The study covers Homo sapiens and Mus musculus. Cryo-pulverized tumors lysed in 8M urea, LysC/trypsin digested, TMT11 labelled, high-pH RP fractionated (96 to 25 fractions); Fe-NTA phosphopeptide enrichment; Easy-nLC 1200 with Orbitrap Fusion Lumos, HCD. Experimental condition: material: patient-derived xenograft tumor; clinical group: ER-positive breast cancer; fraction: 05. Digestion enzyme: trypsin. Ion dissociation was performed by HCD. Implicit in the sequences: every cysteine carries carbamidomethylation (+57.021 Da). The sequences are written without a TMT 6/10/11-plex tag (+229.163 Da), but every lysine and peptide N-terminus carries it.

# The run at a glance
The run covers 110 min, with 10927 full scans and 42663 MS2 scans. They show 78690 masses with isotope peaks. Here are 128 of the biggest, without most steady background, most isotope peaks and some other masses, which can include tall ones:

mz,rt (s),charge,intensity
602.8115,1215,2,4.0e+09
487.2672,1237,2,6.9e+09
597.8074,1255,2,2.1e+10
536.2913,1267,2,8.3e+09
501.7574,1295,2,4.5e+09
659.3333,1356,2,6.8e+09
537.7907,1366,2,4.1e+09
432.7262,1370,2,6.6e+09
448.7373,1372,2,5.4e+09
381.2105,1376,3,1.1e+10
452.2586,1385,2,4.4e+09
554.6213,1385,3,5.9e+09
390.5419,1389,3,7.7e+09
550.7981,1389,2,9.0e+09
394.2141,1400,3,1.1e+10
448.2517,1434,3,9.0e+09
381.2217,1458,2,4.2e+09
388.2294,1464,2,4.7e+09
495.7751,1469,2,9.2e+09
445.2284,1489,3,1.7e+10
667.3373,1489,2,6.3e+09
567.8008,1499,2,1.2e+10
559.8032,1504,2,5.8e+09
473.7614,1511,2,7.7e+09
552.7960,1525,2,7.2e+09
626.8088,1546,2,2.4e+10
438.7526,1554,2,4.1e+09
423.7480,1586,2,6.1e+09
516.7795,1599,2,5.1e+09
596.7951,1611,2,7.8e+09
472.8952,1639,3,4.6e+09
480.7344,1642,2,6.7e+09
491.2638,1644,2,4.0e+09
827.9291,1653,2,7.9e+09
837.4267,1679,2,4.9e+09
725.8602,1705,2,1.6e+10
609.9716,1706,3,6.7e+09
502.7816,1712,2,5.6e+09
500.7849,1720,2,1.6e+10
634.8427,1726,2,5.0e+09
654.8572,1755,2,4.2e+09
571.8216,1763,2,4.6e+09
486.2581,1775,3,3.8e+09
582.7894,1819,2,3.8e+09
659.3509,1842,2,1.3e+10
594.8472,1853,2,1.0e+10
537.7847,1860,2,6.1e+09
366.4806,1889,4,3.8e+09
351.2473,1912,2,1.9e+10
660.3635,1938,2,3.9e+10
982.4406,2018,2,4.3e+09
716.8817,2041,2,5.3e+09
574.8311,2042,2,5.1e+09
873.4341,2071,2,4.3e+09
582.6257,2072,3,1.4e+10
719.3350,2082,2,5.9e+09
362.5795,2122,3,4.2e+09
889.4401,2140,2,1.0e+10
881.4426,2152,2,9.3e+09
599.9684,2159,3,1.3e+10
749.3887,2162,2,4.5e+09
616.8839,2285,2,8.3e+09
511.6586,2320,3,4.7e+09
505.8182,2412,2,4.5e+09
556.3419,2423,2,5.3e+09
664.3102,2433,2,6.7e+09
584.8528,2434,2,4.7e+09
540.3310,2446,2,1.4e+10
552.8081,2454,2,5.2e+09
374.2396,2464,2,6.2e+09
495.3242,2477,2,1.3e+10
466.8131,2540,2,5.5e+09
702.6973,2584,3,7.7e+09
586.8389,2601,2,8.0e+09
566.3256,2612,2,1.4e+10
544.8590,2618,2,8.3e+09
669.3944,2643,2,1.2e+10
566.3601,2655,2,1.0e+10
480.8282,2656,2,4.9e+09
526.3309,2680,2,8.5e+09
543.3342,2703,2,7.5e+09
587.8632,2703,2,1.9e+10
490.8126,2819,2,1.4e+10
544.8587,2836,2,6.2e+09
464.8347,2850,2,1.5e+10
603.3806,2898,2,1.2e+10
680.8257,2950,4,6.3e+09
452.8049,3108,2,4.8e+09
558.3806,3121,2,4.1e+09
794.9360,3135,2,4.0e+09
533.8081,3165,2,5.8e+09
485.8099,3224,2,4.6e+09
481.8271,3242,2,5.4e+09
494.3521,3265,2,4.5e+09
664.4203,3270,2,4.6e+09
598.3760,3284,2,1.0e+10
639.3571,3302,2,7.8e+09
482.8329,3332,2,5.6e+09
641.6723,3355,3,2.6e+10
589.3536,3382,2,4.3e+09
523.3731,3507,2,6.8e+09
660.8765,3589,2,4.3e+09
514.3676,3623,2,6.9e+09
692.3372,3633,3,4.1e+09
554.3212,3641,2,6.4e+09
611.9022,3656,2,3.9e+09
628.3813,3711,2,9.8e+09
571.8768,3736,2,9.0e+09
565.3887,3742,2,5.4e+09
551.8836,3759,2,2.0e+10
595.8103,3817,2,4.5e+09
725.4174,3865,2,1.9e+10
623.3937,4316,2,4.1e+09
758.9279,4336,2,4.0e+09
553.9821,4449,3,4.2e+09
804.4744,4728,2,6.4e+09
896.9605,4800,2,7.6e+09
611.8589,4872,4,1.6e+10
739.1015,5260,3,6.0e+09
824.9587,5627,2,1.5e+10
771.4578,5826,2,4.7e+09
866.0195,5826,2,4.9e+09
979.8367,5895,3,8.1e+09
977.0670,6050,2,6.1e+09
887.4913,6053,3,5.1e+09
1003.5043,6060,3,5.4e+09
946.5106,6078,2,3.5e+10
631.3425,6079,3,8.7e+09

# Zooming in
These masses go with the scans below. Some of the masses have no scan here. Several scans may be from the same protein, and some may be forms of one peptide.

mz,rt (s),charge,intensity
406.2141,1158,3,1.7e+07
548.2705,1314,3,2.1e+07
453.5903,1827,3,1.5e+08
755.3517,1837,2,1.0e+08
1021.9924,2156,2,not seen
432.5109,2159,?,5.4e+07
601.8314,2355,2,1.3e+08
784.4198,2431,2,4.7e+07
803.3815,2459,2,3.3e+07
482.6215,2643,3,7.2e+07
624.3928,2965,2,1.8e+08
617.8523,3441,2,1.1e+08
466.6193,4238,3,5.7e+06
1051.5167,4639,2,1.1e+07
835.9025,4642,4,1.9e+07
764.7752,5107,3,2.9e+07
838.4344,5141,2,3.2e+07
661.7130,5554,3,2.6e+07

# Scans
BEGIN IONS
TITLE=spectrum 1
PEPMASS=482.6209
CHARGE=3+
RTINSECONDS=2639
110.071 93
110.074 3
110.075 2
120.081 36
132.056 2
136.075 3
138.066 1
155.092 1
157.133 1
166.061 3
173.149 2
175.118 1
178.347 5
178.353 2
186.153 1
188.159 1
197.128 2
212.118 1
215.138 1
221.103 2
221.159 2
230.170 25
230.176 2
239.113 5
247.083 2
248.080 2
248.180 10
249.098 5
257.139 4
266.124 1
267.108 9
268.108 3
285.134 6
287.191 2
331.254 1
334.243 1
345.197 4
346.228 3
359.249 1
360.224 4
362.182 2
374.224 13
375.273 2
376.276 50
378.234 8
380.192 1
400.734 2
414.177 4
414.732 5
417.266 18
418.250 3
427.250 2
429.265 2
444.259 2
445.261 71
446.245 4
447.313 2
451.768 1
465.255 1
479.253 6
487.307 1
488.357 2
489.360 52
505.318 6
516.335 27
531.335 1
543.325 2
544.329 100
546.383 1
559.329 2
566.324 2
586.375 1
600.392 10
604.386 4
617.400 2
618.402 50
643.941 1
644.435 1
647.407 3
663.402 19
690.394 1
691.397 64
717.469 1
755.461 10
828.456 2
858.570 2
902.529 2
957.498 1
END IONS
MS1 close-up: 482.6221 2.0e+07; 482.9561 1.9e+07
Hits:
1) GSAVFHEIK 0.99
From: Cartilage intermediate layer protein 1 (Cilp, Q66K08, Mus musculus)
Fragment annotation: y1 (376.276), y2 (489.360), y3 (618.402), y4 (755.461), y4^2+ (378.234), y5 (902.529), y5^2+ (451.768), b1 (287.191), b2 (374.224), b3 (445.261), b4 (544.329), b5 (691.397), b6 (828.456), b6^2+ (414.732), b7 (957.498), b7^2+ (479.253), y1-17 (359.249), y3-18 (600.392), b3-18 (427.250), a2 (346.228), a3 (417.266), a4 (516.335), a5 (663.402), internal HE-28 (239.113), internal HE-18 (249.098), internal FH-28 (257.139), internal HE (267.108), internal FH (285.134), internal HEI-18 (362.182), internal HEI (380.192), internal FHE (414.177), imm(H) (110.071), imm(F) (120.081), whole tag (230.170)

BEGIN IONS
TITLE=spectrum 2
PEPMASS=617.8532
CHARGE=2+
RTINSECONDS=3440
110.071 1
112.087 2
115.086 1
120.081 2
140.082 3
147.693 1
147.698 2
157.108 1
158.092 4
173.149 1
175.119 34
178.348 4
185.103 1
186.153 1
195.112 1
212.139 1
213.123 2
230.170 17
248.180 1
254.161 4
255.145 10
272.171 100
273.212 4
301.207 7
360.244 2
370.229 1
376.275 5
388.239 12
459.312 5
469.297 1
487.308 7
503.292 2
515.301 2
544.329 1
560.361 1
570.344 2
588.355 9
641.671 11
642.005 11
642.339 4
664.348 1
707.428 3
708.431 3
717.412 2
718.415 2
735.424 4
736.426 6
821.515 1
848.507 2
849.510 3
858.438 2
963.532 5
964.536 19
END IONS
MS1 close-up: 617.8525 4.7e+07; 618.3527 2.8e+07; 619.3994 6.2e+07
Hits:
1) ASVTFLDPR 0.99
From: Cartilage intermediate layer protein 1 (Cilp, Q66K08, Mus musculus)
Fragment annotation: y1 (175.119), y2 (272.171), b1 (301.207), b2 (388.239), b3 (487.308), b4 (588.355), b5 (735.424), b6 (848.507), b7 (963.532), y1-18 (157.108), y1-17 (158.092), y2-18 (254.161), y2-17 (255.145), b2-18 (370.229), b3-18 (469.297), b4-18 (570.344), b5-18 (717.412), a1 (273.212), a2 (360.244), a3 (459.312), a4 (560.361), a5 (707.428), imm(R-17) (112.087), imm(F) (120.081), whole tag (230.170)

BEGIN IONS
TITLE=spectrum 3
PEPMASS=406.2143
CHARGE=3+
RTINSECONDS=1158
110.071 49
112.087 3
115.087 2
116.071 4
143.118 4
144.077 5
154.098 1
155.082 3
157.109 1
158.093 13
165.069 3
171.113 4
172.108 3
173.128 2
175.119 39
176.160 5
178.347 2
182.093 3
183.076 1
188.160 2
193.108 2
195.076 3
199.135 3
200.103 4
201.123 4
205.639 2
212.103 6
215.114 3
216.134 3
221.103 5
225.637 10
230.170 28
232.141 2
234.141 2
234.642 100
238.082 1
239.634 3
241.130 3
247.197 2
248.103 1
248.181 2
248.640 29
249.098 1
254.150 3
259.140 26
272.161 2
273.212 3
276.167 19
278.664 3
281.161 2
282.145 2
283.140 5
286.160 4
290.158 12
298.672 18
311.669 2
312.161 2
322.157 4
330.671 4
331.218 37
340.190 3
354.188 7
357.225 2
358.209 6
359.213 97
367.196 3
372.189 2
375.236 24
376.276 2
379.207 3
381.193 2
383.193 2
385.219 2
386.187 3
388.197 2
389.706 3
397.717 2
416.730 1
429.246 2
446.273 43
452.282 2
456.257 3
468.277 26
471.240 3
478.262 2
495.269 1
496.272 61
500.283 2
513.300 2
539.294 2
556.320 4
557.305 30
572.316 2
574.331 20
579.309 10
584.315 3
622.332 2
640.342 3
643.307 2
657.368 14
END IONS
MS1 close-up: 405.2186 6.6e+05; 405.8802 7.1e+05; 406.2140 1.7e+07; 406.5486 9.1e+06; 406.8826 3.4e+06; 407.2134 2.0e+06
Hits:
1) EHM[Oxidation]QAVTR 0.99
From: V-type proton ATPase subunit B, kidney isoform (ATP6V1B1, P15313)
Fragment annotation: y1 (175.119), y2 (276.167), y3 (375.236), y4 (446.273), y5 (574.331), b1 (359.213), b2 (496.272), b2^2+ (248.640), b3 (643.307), b3^2+ (322.157), b4^2+ (386.187), b6^2+ (471.240), y1-18 (157.109), y1-17 (158.093), y2-17 (259.140), y3-18 (357.225), y3-17 (358.209), y4-17 (429.246), y5-18 (556.320), y5-17 (557.305), y5-18^2+ (278.664), y6-64 (657.368), b2-18 (478.262), b2-18^2+ (239.634), b3-64 (579.309), a1 (331.218), a2 (468.277), internal AV-28 (143.118), internal AV (171.113), internal QA-28 (172.108), internal VT-28 (173.128), internal QA (200.103), internal VT (201.123), internal AVT-18 (254.150), internal AVT (272.161), imm(H) (110.071), imm(R-17) (112.087), whole tag (230.170)

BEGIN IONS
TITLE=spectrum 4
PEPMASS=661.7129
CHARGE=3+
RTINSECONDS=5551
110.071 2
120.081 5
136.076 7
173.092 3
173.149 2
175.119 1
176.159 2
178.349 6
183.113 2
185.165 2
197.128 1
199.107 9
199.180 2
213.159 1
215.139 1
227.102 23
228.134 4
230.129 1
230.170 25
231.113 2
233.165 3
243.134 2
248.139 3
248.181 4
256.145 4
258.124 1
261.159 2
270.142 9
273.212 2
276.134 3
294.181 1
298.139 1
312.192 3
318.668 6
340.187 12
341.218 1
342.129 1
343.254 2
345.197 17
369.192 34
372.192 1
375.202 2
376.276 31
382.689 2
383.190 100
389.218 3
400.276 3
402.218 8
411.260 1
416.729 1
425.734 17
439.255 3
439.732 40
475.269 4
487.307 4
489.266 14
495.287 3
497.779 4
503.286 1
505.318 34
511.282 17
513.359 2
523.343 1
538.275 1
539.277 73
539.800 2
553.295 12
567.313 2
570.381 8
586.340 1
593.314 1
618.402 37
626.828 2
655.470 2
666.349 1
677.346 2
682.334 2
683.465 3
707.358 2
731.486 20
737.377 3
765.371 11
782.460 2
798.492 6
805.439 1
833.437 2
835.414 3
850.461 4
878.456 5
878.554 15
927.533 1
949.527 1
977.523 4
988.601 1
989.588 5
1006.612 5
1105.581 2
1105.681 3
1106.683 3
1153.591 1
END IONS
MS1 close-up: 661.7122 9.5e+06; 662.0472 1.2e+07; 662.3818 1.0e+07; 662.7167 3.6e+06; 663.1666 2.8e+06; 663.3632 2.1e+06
Hits:
1) N[Deamidated]GHPEIVQFLLEK 0.99
From: NAD-capped RNA hydrolase NUDT12 (NUDT12, Q9BQG2)
Fragment annotation: y1 (376.276), y2 (505.318), y3 (618.402), y4 (731.486), y5 (878.554), y6 (1006.612), y7 (1105.681), b1 (345.197), b2 (402.218), b3 (539.277), b3^2+ (270.142), b4^2+ (318.668), b5 (765.371), b5^2+ (383.190), b6 (878.456), b6^2+ (439.732), b7 (977.523), b7^2+ (489.266), b8 (1105.581), b8^2+ (553.295), b9^2+ (626.828), y2-18 (487.307), y6-18 (988.601), y6-17 (989.588), y11-18^2+ (782.460), a3 (511.282), a5 (737.377), a6 (850.461), a7 (949.527), internal IV-28 (185.165), internal PE-28 (199.107), internal IV (213.159), internal EI-28 (215.139), internal PE (227.102), internal VQ (228.134), internal FL-28 (233.165), internal EI (243.134), internal QF-28 (248.139), internal FL (261.159), internal QF (276.134), internal PEI (340.187), internal IVQ (341.218), internal VQF (375.202), internal QFL (389.218), internal PEIV (439.255), internal FLLE (503.286), internal PEIVQ (567.313), imm(H) (110.071), imm(F) (120.081), whole tag (230.170), y7 isotope (1106.683)

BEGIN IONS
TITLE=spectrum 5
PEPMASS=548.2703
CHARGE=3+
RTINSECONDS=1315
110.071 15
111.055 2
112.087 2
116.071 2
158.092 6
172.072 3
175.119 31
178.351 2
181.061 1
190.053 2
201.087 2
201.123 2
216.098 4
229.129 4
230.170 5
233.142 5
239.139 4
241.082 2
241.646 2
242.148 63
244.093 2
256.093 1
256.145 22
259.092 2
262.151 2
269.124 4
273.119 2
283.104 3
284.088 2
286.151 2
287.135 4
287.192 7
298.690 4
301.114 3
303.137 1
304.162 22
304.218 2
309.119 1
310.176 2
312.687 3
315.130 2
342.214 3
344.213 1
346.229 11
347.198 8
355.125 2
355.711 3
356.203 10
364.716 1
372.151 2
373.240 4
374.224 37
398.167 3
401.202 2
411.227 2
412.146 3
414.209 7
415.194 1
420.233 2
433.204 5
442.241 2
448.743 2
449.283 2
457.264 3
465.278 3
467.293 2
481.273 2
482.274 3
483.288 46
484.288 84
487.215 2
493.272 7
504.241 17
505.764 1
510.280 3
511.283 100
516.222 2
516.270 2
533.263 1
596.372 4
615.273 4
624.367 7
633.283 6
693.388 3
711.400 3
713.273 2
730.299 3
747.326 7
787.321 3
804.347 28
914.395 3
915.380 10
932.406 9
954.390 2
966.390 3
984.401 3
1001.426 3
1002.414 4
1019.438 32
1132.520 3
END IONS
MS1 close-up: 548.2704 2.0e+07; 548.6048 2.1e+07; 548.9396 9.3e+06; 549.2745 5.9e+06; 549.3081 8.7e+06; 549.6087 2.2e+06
Hits:
1) GSHISQGNEAEER 0.99
From: BRCA1-A complex subunit RAP80 (UIMC1, Q96RL1)
Fragment annotation: y1 (175.119), y2 (304.162), y3 (433.204), y4 (504.241), y5 (633.283), y6 (747.326), y7 (804.347), y8 (932.406), y9 (1019.438), y10 (1132.520), b1 (287.192), b2 (374.224), b3 (511.283), b3^2+ (256.145), b4 (624.367), b4^2+ (312.687), b5 (711.400), b5^2+ (356.203), b6^2+ (420.233), b7^2+ (448.743), b8^2+ (505.764), y1-17 (158.092), y2-18 (286.151), y2-17 (287.135), y3-18 (415.194), y4-17 (487.215), y5-18 (615.273), y6-17 (730.299), y7-17 (787.321), y8-18 (914.395), y8-17 (915.380), y9-18 (1001.426), y9-17 (1002.414), b3-18 (493.272), b5-18 (693.388), b5-18^2+ (347.198), b6-18^2+ (411.227), a2 (346.229), a3 (483.288), a4 (596.372), internal GN (172.072), internal EA (201.087), internal IS (201.123), internal SQ (216.098), internal EE-18 (241.082), internal NE (244.093), internal EE (259.092), internal SQG (273.119), internal GNE-18 (283.104), internal GNE (301.114), internal NEA (315.130), internal GNEA (372.151), imm(H) (110.071), imm(R-17) (112.087), whole tag (230.170)

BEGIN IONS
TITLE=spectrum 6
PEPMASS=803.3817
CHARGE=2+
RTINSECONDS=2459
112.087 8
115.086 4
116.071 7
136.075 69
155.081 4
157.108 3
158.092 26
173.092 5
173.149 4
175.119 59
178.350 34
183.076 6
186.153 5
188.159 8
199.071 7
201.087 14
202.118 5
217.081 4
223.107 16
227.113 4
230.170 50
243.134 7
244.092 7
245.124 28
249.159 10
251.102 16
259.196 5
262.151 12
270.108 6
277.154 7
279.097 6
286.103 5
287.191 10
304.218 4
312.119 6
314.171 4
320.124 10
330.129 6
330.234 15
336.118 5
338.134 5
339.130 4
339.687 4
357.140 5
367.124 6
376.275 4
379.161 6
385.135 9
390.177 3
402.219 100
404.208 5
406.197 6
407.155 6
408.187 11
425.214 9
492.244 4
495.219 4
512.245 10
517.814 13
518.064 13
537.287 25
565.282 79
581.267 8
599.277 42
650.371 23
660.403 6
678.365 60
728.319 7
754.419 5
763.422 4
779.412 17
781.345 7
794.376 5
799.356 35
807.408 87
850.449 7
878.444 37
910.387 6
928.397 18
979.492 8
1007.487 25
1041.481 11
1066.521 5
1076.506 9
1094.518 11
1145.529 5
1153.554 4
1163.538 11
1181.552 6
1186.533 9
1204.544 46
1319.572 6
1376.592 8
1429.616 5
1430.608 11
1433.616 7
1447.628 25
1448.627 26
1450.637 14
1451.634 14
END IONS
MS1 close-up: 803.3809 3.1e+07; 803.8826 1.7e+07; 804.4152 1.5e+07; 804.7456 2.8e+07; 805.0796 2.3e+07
Hits:
1) GDYIEAESSYSR 0.99
From: Tetratricopeptide repeat protein 1 (TTC1, Q99614)
Fragment annotation: y1 (175.119), y2 (262.151), y3 (425.214), y4 (512.245), y5 (599.277), y6 (728.319), y7 (799.356), y8 (928.397), y9 (1041.481), y10 (1204.544), y11 (1319.572), b1 (287.191), b2 (402.219), b3 (565.282), b4 (678.365), b5 (807.408), b6 (878.444), b7 (1007.487), b8 (1094.518), b9 (1181.552), y1-18 (157.108), y1-17 (158.092), y2-17 (245.124), y3-17 (408.187), y4-17 (495.219), y5-18 (581.267), y7-18 (781.345), y8-18 (910.387), y10-18 (1186.533), b8-18 (1076.506), b9-18 (1163.538), a1 (259.196), a3 (537.287), a4 (650.371), a5 (779.412), a6 (850.449), a7 (979.492), a8 (1066.521), a9 (1153.554), parent-18^2+ (794.376), internal EA-28 (173.092), internal EA-18 (183.076), internal ES-18 (199.071), internal EA (201.087), internal ES (217.081), internal SY-28 (223.107), internal IE (243.134), internal YI-28 (249.159), internal SY (251.102), internal YI (277.154), internal DY (279.097), internal EAE-18 (312.119), internal IEA (314.171), internal SSY-18 (320.124), internal EAE (330.129), internal SSY (338.134), internal YIE (406.197), imm(R-17) (112.087), imm(Y) (136.075), whole tag (230.170)

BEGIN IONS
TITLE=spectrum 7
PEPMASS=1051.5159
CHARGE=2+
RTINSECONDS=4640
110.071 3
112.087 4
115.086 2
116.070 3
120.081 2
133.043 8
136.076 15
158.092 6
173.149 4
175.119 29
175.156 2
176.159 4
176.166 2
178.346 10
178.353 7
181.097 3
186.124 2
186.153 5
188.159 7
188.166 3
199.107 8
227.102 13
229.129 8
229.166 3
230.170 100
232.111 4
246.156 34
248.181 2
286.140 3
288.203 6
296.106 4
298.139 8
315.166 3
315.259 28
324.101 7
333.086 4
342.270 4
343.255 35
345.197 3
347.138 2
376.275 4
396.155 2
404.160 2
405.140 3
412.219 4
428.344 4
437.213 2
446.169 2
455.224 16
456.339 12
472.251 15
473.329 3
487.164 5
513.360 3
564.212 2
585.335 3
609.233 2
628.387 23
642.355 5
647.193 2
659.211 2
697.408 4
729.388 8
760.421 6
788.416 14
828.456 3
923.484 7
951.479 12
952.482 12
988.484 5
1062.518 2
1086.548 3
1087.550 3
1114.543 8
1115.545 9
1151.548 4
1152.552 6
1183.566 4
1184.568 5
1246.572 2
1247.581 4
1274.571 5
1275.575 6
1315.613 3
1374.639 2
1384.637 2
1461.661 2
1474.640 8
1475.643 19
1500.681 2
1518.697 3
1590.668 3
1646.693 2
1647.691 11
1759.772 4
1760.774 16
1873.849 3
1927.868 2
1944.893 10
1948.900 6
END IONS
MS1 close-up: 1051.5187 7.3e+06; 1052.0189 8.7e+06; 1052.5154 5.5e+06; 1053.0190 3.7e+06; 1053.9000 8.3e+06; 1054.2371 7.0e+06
Hits:
1) ILGDCYYCVSGLPEAR 0.99
From: Adenylate cyclase type 6 (ADCY6, O43306) (or a close relative)
Fragment annotation: y1 (175.119), y2 (246.156), y4 (472.251), y5 (585.335), y6 (642.355), y7 (729.388), y8 (828.456), y9 (988.484), y10 (1151.548), y12 (1474.640), y14 (1646.693), y15 (1759.772), b1 (343.255), b2 (456.339), b3 (513.360), b4 (628.387), b5 (788.416), b6 (951.479), b7 (1114.543), b8 (1274.571), y1-17 (158.092), y2-17 (229.129), y4-17 (455.224), a1 (315.259), a2 (428.344), a5 (760.421), a6 (923.484), a7 (1086.548), a8 (1246.572), internal PE-28 (199.107), internal PE (227.102), internal LGD (286.140), internal CY-28 (296.106), internal PEA (298.139), internal CY (324.101), internal GDC (333.086), internal CVS (347.138), internal CVSG (404.160), internal LGDC (446.169), internal CYY (487.164), internal CYYC (647.193), imm(R-17) (112.087), imm(C(cam)) (133.043), imm(Y) (136.076), whole tag (230.170), b6 isotope (952.482), a7 isotope (1087.550), b7 isotope (1115.545), y10 isotope (1152.552), b8 isotope (1275.575)

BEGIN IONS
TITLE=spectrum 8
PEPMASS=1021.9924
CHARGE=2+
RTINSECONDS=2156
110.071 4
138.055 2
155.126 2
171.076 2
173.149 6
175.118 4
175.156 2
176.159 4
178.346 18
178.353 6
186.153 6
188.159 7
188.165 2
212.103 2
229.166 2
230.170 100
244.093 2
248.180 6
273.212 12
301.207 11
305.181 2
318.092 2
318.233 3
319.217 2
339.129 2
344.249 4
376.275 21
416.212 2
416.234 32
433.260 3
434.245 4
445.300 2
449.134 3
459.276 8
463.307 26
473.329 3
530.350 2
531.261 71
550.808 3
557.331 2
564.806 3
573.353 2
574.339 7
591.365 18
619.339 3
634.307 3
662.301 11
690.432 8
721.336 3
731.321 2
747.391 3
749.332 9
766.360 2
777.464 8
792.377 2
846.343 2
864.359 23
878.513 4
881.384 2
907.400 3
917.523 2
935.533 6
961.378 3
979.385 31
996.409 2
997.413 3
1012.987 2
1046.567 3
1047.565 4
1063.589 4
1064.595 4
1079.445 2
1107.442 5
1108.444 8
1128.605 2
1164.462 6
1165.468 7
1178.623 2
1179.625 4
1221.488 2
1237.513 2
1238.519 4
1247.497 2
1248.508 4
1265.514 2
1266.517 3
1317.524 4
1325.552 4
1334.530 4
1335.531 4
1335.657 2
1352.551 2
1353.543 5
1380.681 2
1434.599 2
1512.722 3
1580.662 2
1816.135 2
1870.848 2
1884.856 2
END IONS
Hits:
1) ADDMSDDQGTSVQSK with an M+1 precursor 0.99
From: Chromatin assembly factor 1 subunit A (CHAF1A, Q13111)
Fragment annotation: y1 (376.275), y2 (463.307), y3 (591.365), y4 (690.432), y5 (777.464), y6 (878.513), y7 (935.533), y8 (1063.589), y9 (1178.623), y11 (1380.681), b1 (301.207), b2 (416.234), b3 (531.261), b4 (662.301), b5 (749.332), b6 (864.359), b7 (979.385), b8 (1107.442), b9 (1164.462), b10 (1265.514), b11 (1352.551), y2-18 (445.300), y3-18 (573.353), y3-17 (574.339), y7-18 (917.523), y8-17 (1046.567), b5-18 (731.321), b6-18 (846.343), b7-18 (961.378), b10-18 (1247.497), b11-18 (1334.530), b12-17 (1434.599), a1 (273.212), a4 (634.307), a5 (721.336), a8 (1079.445), a10 (1237.513), internal DQ (244.093), internal SDD (318.092), internal TSVQ (416.212), internal DDMS (449.134), whole tag (230.170), y8-17 isotope (1047.565), y8 isotope (1064.595), b8 isotope (1108.444), b9 isotope (1165.468), y9 isotope (1179.625), a10 isotope (1238.519), b10-18 isotope (1248.508), b10 isotope (1266.517), b11-18 isotope (1335.531)

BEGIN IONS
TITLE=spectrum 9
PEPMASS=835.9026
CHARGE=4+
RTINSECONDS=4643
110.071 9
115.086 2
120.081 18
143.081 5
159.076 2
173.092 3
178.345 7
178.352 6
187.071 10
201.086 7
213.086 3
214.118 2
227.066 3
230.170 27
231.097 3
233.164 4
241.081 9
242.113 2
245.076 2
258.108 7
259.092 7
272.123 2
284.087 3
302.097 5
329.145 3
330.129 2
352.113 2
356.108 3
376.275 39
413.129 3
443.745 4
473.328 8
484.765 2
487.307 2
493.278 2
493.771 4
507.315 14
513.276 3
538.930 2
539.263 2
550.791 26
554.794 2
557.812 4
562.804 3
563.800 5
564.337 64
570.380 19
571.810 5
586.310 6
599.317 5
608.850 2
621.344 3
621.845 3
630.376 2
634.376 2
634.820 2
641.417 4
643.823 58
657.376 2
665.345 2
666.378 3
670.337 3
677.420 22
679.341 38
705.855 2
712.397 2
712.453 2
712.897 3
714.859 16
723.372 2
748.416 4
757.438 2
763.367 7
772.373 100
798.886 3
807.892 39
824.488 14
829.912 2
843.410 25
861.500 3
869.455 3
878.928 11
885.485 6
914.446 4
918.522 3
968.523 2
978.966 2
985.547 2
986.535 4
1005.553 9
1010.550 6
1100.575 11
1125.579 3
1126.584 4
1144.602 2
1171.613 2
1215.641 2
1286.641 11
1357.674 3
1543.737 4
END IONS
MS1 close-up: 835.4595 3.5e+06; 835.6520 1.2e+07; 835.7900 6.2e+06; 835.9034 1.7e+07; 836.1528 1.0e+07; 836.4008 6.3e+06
Hits: no reliable match

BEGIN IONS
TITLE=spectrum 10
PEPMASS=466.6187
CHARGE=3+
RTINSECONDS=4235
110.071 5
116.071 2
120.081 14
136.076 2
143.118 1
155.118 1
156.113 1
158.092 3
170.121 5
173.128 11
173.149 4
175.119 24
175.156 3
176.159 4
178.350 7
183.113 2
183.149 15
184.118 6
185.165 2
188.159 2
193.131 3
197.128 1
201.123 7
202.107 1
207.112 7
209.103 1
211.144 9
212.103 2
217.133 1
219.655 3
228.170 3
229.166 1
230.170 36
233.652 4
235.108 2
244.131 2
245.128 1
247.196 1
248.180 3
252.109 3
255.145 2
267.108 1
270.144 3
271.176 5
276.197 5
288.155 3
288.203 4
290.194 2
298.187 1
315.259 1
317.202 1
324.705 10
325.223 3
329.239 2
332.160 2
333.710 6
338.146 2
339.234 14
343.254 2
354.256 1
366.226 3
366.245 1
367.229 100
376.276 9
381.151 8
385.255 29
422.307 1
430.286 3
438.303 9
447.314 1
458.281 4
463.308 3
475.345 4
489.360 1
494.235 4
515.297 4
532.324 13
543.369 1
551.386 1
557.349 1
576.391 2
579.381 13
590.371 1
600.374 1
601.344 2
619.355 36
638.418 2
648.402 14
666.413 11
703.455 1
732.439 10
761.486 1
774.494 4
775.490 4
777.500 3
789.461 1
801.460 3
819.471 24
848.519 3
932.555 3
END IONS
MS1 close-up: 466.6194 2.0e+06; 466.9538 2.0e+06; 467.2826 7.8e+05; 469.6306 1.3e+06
Hits:
1) HVLSLSFPIR 0.99
From: Glutamate dehydrogenase 2, mitochondrial (GLUD2, P49448) (or a close relative)
Fragment annotation: y1 (175.119), y2 (288.203), y3 (385.255), y3^2+ (193.131), y4 (532.324), y5 (619.355), y6 (732.439), y7 (819.471), y8 (932.555), b1 (367.229), b1^2+ (184.118), b2^2+ (233.652), b3 (579.381), b3^2+ (290.194), b4 (666.413), b4^2+ (333.710), y1-17 (158.092), y2-17 (271.176), y4-17 (515.297), y5-18 (601.344), y7-18 (801.460), b4-18 (648.402), b4-18^2+ (324.705), b5-18 (761.486), b6-18 (848.519), a1 (339.234), a2 (438.303), a3 (551.386), a4 (638.418), internal LS-28 (173.128), internal LS-18 (183.113), internal PI-28 (183.149), internal LS (201.123), internal SF-28 (207.112), internal PI (211.144), internal FP-28 (217.133), internal SF (235.108), internal FP (245.128), internal SLS-18 (270.144), internal SLS (288.155), internal SFP (332.160), imm(H) (110.071), imm(F) (120.081), whole tag (230.170)

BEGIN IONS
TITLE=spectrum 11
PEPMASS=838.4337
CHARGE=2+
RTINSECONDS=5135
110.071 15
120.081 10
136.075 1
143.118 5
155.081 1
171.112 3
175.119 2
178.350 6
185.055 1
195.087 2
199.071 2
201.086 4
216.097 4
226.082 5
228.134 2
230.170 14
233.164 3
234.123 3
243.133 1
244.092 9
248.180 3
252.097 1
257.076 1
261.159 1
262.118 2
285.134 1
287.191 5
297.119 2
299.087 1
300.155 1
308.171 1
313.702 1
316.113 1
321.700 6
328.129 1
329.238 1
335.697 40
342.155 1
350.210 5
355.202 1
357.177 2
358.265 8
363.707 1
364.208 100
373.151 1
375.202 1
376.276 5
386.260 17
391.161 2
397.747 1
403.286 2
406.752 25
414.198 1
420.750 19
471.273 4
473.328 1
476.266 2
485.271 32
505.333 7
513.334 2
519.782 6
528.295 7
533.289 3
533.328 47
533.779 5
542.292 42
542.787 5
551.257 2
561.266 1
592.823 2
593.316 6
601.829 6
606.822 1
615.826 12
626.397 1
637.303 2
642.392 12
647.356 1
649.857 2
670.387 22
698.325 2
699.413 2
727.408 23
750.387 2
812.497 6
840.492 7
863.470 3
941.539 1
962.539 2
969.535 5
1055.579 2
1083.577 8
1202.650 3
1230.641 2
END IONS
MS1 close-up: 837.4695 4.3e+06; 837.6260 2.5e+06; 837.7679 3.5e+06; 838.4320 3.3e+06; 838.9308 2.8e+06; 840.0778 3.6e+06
Hits:
1) GVFHGIENFINEA 0.99
From: Glutamate dehydrogenase 2, mitochondrial (GLUD2, P49448) (or a close relative)
Fragment annotation: b1 (287.191), b2 (386.260), b3 (533.328), b4 (670.387), b5 (727.408), b6 (840.492), b6^2+ (420.750), b7 (969.535), b7^2+ (485.271), b8 (1083.577), b8^2+ (542.292), b9 (1230.641), b9^2+ (615.826), y2-18 (201.086), y3-17 (316.113), b7-18^2+ (476.266), b8-18^2+ (533.289), b8-17^2+ (533.779), b9-18^2+ (606.822), a2 (358.265), a3 (505.333), a4 (642.392), a5 (699.413), a6 (812.497), a7 (941.539), a8 (1055.579), a9 (1202.650), internal GI-28 (143.118), internal GI (171.112), internal HG (195.087), internal EN-28 (216.097), internal EN-18 (226.082), internal IN (228.134), internal FI-28 (233.164), internal NF-28 (234.123), internal IE (243.133), internal EN (244.092), internal FI (261.159), internal NF (262.118), internal FH (285.134), internal GIE (300.155), internal HGI (308.171), internal FHG (342.155), internal IEN (357.177), internal ENF-18 (373.151), internal NFI (375.202), internal ENF (391.161), internal GIEN (414.198), imm(H) (110.071), imm(F) (120.081), whole tag (230.170)

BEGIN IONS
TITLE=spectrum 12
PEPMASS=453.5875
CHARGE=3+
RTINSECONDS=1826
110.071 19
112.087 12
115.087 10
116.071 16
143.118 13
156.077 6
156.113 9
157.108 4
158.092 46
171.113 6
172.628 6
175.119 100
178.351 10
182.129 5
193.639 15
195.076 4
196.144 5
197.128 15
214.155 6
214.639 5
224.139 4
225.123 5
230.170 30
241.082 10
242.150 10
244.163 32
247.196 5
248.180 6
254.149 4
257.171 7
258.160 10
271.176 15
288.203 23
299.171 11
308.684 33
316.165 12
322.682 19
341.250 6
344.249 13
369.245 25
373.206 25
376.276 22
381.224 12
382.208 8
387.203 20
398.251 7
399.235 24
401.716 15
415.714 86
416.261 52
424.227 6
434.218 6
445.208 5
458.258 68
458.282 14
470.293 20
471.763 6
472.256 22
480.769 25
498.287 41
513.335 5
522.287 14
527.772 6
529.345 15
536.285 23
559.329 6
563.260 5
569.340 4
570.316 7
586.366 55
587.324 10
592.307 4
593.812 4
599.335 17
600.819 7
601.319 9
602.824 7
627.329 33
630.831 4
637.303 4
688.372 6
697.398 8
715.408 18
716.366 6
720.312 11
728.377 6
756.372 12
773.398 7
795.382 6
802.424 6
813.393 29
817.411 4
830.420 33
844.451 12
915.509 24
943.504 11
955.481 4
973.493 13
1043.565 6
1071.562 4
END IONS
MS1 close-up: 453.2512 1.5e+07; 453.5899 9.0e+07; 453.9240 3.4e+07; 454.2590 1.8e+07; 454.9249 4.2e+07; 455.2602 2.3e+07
Hits:
1) REEEGLQLR 0.45
2) REEEGIQLR 0.45
I/L variants: identical fragment masses.
From: Importin subunit alpha-5 (KPNA1, P52294) (or a close relative)
Fragment annotation under the best match: y1 (175.119), y2 (288.203), y3 (416.261), y4 (529.345), y5 (586.366), y6 (715.408), y7 (844.451), y8 (973.493), b1^2+ (193.639), b2^2+ (258.160), b3^2+ (322.682), b4 (773.398), b4^2+ (387.203), b5 (830.420), b5^2+ (415.714), b6 (943.504), b6^2+ (472.256), b7 (1071.562), b7^2+ (536.285), y1-18 (157.108), y1-17 (158.092), y2-17 (271.176), y3-18 (398.251), y3-17 (399.235), y5-17 (569.340), y6-18 (697.398), y8-18 (955.481), b2-17 (498.287), b3-17 (627.329), b4-17 (756.372), b5-17 (813.393), b7-17^2+ (527.772), a5 (802.424), a6 (915.509), a7 (1043.565), internal GL-28 (143.118), internal GL (171.113), internal LQ-28 (214.155), internal LQ (242.150), internal GLQ (299.171), imm(R-17) (112.087), whole tag (230.170)

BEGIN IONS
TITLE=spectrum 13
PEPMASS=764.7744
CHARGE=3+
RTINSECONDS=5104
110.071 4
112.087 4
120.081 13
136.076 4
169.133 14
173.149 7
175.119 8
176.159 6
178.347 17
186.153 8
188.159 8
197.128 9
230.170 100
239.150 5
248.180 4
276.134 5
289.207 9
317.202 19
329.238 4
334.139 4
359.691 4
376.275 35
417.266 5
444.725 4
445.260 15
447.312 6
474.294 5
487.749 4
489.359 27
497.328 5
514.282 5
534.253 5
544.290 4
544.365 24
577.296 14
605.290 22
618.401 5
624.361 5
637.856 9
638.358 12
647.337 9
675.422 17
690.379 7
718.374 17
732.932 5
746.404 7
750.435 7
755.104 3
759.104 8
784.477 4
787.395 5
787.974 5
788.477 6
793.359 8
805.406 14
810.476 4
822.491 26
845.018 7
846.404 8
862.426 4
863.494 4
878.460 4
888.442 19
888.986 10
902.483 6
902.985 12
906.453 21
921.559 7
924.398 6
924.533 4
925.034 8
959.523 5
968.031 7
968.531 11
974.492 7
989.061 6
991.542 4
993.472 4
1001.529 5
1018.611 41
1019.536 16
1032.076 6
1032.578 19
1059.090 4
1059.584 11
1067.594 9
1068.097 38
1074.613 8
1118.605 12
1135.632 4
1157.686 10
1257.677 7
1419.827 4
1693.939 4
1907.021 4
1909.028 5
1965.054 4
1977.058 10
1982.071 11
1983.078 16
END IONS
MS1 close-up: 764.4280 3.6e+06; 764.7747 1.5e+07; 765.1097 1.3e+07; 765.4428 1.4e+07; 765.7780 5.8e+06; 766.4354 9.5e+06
Hits:
1) SQCLSTLVRPVFGELK 0.99
From: Serine/threonine-protein kinase 25 (STK25, O00506)
Fragment annotation: y1 (376.275), y2 (489.359), y3 (618.401), y4 (675.422), y5 (822.491), y6 (921.559), y7 (1018.611), y12^2+ (787.974), y14^2+ (924.533), b1 (317.202), b2 (445.260), b3 (605.290), b4 (718.374), b5 (805.406), b6 (906.453), b7 (1019.536), b8 (1118.605), b9^2+ (637.856), b14^2+ (902.483), y8-17 (1157.686), b5-18 (787.395), b6-18 (888.442), b7-18 (1001.529), b9-17 (1257.677), a1 (289.207), a2 (417.266), a3 (577.296), a4 (690.379), a6 (878.460), a7 (991.542), parent-17^3+ (759.104), internal PV-28 (169.133), internal PV (197.128), internal FGE (334.139), imm(R-17) (112.087), imm(F) (120.081), whole tag (230.170), b9^2+ isotope (638.358), y12^2+ isotope (788.477), b14^2+ isotope (902.985)

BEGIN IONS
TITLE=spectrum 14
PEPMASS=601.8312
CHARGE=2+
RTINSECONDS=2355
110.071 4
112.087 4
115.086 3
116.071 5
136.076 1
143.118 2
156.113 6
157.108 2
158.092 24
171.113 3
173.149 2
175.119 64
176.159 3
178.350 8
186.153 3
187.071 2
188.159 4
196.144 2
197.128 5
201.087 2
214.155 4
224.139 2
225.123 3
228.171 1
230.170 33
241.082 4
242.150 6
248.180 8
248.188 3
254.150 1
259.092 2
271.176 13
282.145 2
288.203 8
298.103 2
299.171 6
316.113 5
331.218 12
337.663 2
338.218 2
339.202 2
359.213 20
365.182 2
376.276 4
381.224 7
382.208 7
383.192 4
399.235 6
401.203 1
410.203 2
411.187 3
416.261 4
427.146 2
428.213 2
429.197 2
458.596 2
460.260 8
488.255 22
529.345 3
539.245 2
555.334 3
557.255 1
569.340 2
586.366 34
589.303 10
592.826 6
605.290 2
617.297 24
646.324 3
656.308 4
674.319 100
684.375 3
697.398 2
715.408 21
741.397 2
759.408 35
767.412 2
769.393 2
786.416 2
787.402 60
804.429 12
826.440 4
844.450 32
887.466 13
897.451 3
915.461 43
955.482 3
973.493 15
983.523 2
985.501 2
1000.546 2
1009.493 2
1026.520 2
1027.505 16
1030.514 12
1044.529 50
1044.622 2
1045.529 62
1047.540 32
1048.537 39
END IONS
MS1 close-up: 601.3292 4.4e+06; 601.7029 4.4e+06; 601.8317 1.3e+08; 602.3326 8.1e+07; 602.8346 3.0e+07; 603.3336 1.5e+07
Hits:
1) EEEGLQLR 0.50
2) EEEGIQLR 0.50
I/L variants: identical fragment masses.
From: Importin subunit alpha-5 (KPNA1, P52294) (or a close relative)
Fragment annotation under the best match: y1 (175.119), y2 (288.203), y3 (416.261), y4 (529.345), y5 (586.366), y6 (715.408), y7 (844.450), b1 (359.213), b2 (488.255), b3 (617.297), b4 (674.319), b5 (787.402), b6 (915.461), y1-18 (157.108), y1-17 (158.092), y2-17 (271.176), y3-17 (399.235), y5-17 (569.340), y6-18 (697.398), y7-18 (826.440), b4-18 (656.308), b5-18 (769.393), b6-18 (897.451), a1 (331.218), a2 (460.260), a3 (589.303), a4 (646.324), a5 (759.408), a6 (887.466), parent-18^2+ (592.826), internal GL-28 (143.118), internal GL (171.113), internal EG (187.071), internal LQ-28 (214.155), internal EE-18 (241.082), internal LQ (242.150), internal EE (259.092), internal EEG-18 (298.103), internal GLQ (299.171), internal EEG (316.113), internal EGLQ (428.213), internal EEGL (429.197), imm(R-17) (112.087), whole tag (230.170)

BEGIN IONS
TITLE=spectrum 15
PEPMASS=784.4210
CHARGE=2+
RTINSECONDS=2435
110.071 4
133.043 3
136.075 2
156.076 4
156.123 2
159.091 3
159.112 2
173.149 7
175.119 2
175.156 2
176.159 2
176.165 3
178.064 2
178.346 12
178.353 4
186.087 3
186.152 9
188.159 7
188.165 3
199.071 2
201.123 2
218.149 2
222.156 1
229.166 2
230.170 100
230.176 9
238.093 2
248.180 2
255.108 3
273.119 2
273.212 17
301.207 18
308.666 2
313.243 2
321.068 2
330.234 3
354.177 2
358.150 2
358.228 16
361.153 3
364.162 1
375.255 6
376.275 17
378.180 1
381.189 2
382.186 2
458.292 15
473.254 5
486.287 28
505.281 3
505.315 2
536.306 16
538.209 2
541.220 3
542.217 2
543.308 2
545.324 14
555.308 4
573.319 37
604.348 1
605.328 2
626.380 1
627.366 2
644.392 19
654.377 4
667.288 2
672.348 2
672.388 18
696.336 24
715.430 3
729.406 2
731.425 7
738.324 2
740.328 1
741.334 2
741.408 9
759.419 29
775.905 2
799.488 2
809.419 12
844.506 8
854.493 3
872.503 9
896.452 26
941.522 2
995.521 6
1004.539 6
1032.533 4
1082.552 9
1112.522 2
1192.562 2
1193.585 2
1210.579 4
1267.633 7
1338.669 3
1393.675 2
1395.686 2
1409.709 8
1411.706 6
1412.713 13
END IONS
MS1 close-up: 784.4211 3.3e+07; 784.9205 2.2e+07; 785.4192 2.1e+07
Hits:
1) AGQSVSLCCK 0.99
From: Cartilage intermediate layer protein 1 (Cilp, Q66K08, Mus musculus)
Fragment annotation: y1 (376.275), y2 (536.306), y3 (696.336), y4 (809.419), y5 (896.452), y6 (995.521), y7 (1082.552), y9 (1267.633), b1 (301.207), b2 (358.228), b3 (486.287), b4 (573.319), b5 (672.388), b6 (759.419), b7 (872.503), b8 (1032.533), b9 (1192.562), y8-17 (1193.585), b4-18 (555.308), b5-18 (654.377), b6-18 (741.408), b7-18 (854.493), a1 (273.212), a2 (330.234), a3 (458.292), a4 (545.324), a5 (644.392), a6 (731.425), a7 (844.506), a8 (1004.539), parent-17^2+ (775.905), internal GQ (186.087), internal SL (201.123), internal GQS-18 (255.108), internal GQS (273.119), internal CC (321.068), internal SLC (361.153), imm(C(cam)) (133.043), whole tag (230.170)

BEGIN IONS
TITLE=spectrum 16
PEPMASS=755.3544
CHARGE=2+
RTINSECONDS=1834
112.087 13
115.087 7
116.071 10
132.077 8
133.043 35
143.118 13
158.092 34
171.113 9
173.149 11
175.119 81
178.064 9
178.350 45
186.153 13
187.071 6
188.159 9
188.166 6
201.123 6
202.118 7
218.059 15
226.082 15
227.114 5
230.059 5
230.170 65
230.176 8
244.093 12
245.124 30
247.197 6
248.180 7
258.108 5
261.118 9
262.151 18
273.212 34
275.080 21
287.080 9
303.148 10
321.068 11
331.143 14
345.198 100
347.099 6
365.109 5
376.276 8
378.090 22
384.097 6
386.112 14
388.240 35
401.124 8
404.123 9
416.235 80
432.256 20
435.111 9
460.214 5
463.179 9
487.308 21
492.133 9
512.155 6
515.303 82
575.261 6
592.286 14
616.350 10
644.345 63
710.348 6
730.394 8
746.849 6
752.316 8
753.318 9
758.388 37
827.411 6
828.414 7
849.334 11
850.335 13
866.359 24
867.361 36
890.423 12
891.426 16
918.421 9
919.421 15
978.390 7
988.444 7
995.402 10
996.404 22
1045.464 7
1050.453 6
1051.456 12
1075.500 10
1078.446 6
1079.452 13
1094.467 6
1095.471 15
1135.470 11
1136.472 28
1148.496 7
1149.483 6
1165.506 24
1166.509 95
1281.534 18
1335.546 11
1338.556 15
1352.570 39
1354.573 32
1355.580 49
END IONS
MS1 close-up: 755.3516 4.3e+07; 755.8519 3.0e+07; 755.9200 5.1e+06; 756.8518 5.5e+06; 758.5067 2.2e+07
Hits:
1) DAVENCCGISR 0.99
From: Cartilage intermediate layer protein 1 (Cilp, Q66K08, Mus musculus)
Fragment annotation: y1 (175.119), y2 (262.151), y4 (432.256), y5 (592.286), y6 (752.316), y7 (866.359), y8 (995.402), y9 (1094.467), y10 (1165.506), b1 (345.198), b2 (416.235), b3 (515.303), b4 (644.345), b5 (758.388), b6 (918.421), b7 (1078.446), b8 (1135.470), y1-17 (158.092), y2-17 (245.124), y5-17 (575.261), y7-17 (849.334), a2 (388.240), a3 (487.308), a4 (616.350), a5 (730.394), a6 (890.423), a7 (1050.453), internal AV-28 (143.118), internal AV (171.113), internal IS (201.123), internal CG (218.059), internal EN-18 (226.082), internal EN (244.093), internal NC (275.080), internal CC (321.068), internal CGI (331.143), internal CCG (378.090), internal ENC-18 (386.112), internal ENC (404.123), internal NCC (435.111), internal NCCG (492.133), imm(R-17) (112.087), imm(C(cam)) (133.043), whole tag (230.170)

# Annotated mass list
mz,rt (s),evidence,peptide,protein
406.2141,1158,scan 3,EHM[Oxidation]QAVTR,ATP6V1B1
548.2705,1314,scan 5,GSHISQGNEAEER,UIMC1
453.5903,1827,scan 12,REEEGLQLR (I or L uncertain),KPNA1 (or a close relative)
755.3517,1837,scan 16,DAVENCCGISR,Cilp
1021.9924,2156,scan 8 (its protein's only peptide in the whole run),ADDMSDDQGTSVQSK with an M+1 precursor,CHAF1A (rests on one peptide)
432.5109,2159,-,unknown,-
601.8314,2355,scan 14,EEEGLQLR (I or L uncertain),KPNA1 (or a close relative)
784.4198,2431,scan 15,AGQSVSLCCK,Cilp
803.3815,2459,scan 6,GDYIEAESSYSR,TTC1
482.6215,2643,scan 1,GSAVFHEIK,Cilp
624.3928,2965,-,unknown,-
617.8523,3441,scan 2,ASVTFLDPR,Cilp
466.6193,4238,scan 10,HVLSLSFPIR,GLUD2 (or a close relative)
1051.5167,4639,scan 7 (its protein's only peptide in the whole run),ILGDCYYCVSGLPEAR,ADCY6 (or a close relative) (rests on one peptide)
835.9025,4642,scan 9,unknown,-
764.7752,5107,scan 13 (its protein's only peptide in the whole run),SQCLSTLVRPVFGELK,STK25 (rests on one peptide)
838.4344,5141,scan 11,GVFHGIENFINEA,GLUD2 (or a close relative)
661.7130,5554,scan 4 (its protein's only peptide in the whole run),N[Deamidated]GHPEIVQFLLEK,NUDT12 (rests on one peptide)

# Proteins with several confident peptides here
- Scans 1, 2, 15 and 16: 4 peptides of Cartilage intermediate layer protein 1 (Cilp, Q66K08, Mus musculus). These scans cover residues 322-331, 449-459, 561-569 and 622-630 of its 1184 residues.
- Scans 10 and 11: 2 peptides of Glutamate dehydrogenase 2, mitochondrial (GLUD2, P49448). These scans cover residues 114-123 and 275-287 of its 558 residues. Each could also come from a close relative.
- Scans 12 and 14: 2 peptides of Importin subunit alpha-5 (KPNA1, P52294). These scans cover residues 28-36 of its 538 residues. Each could also come from a close relative.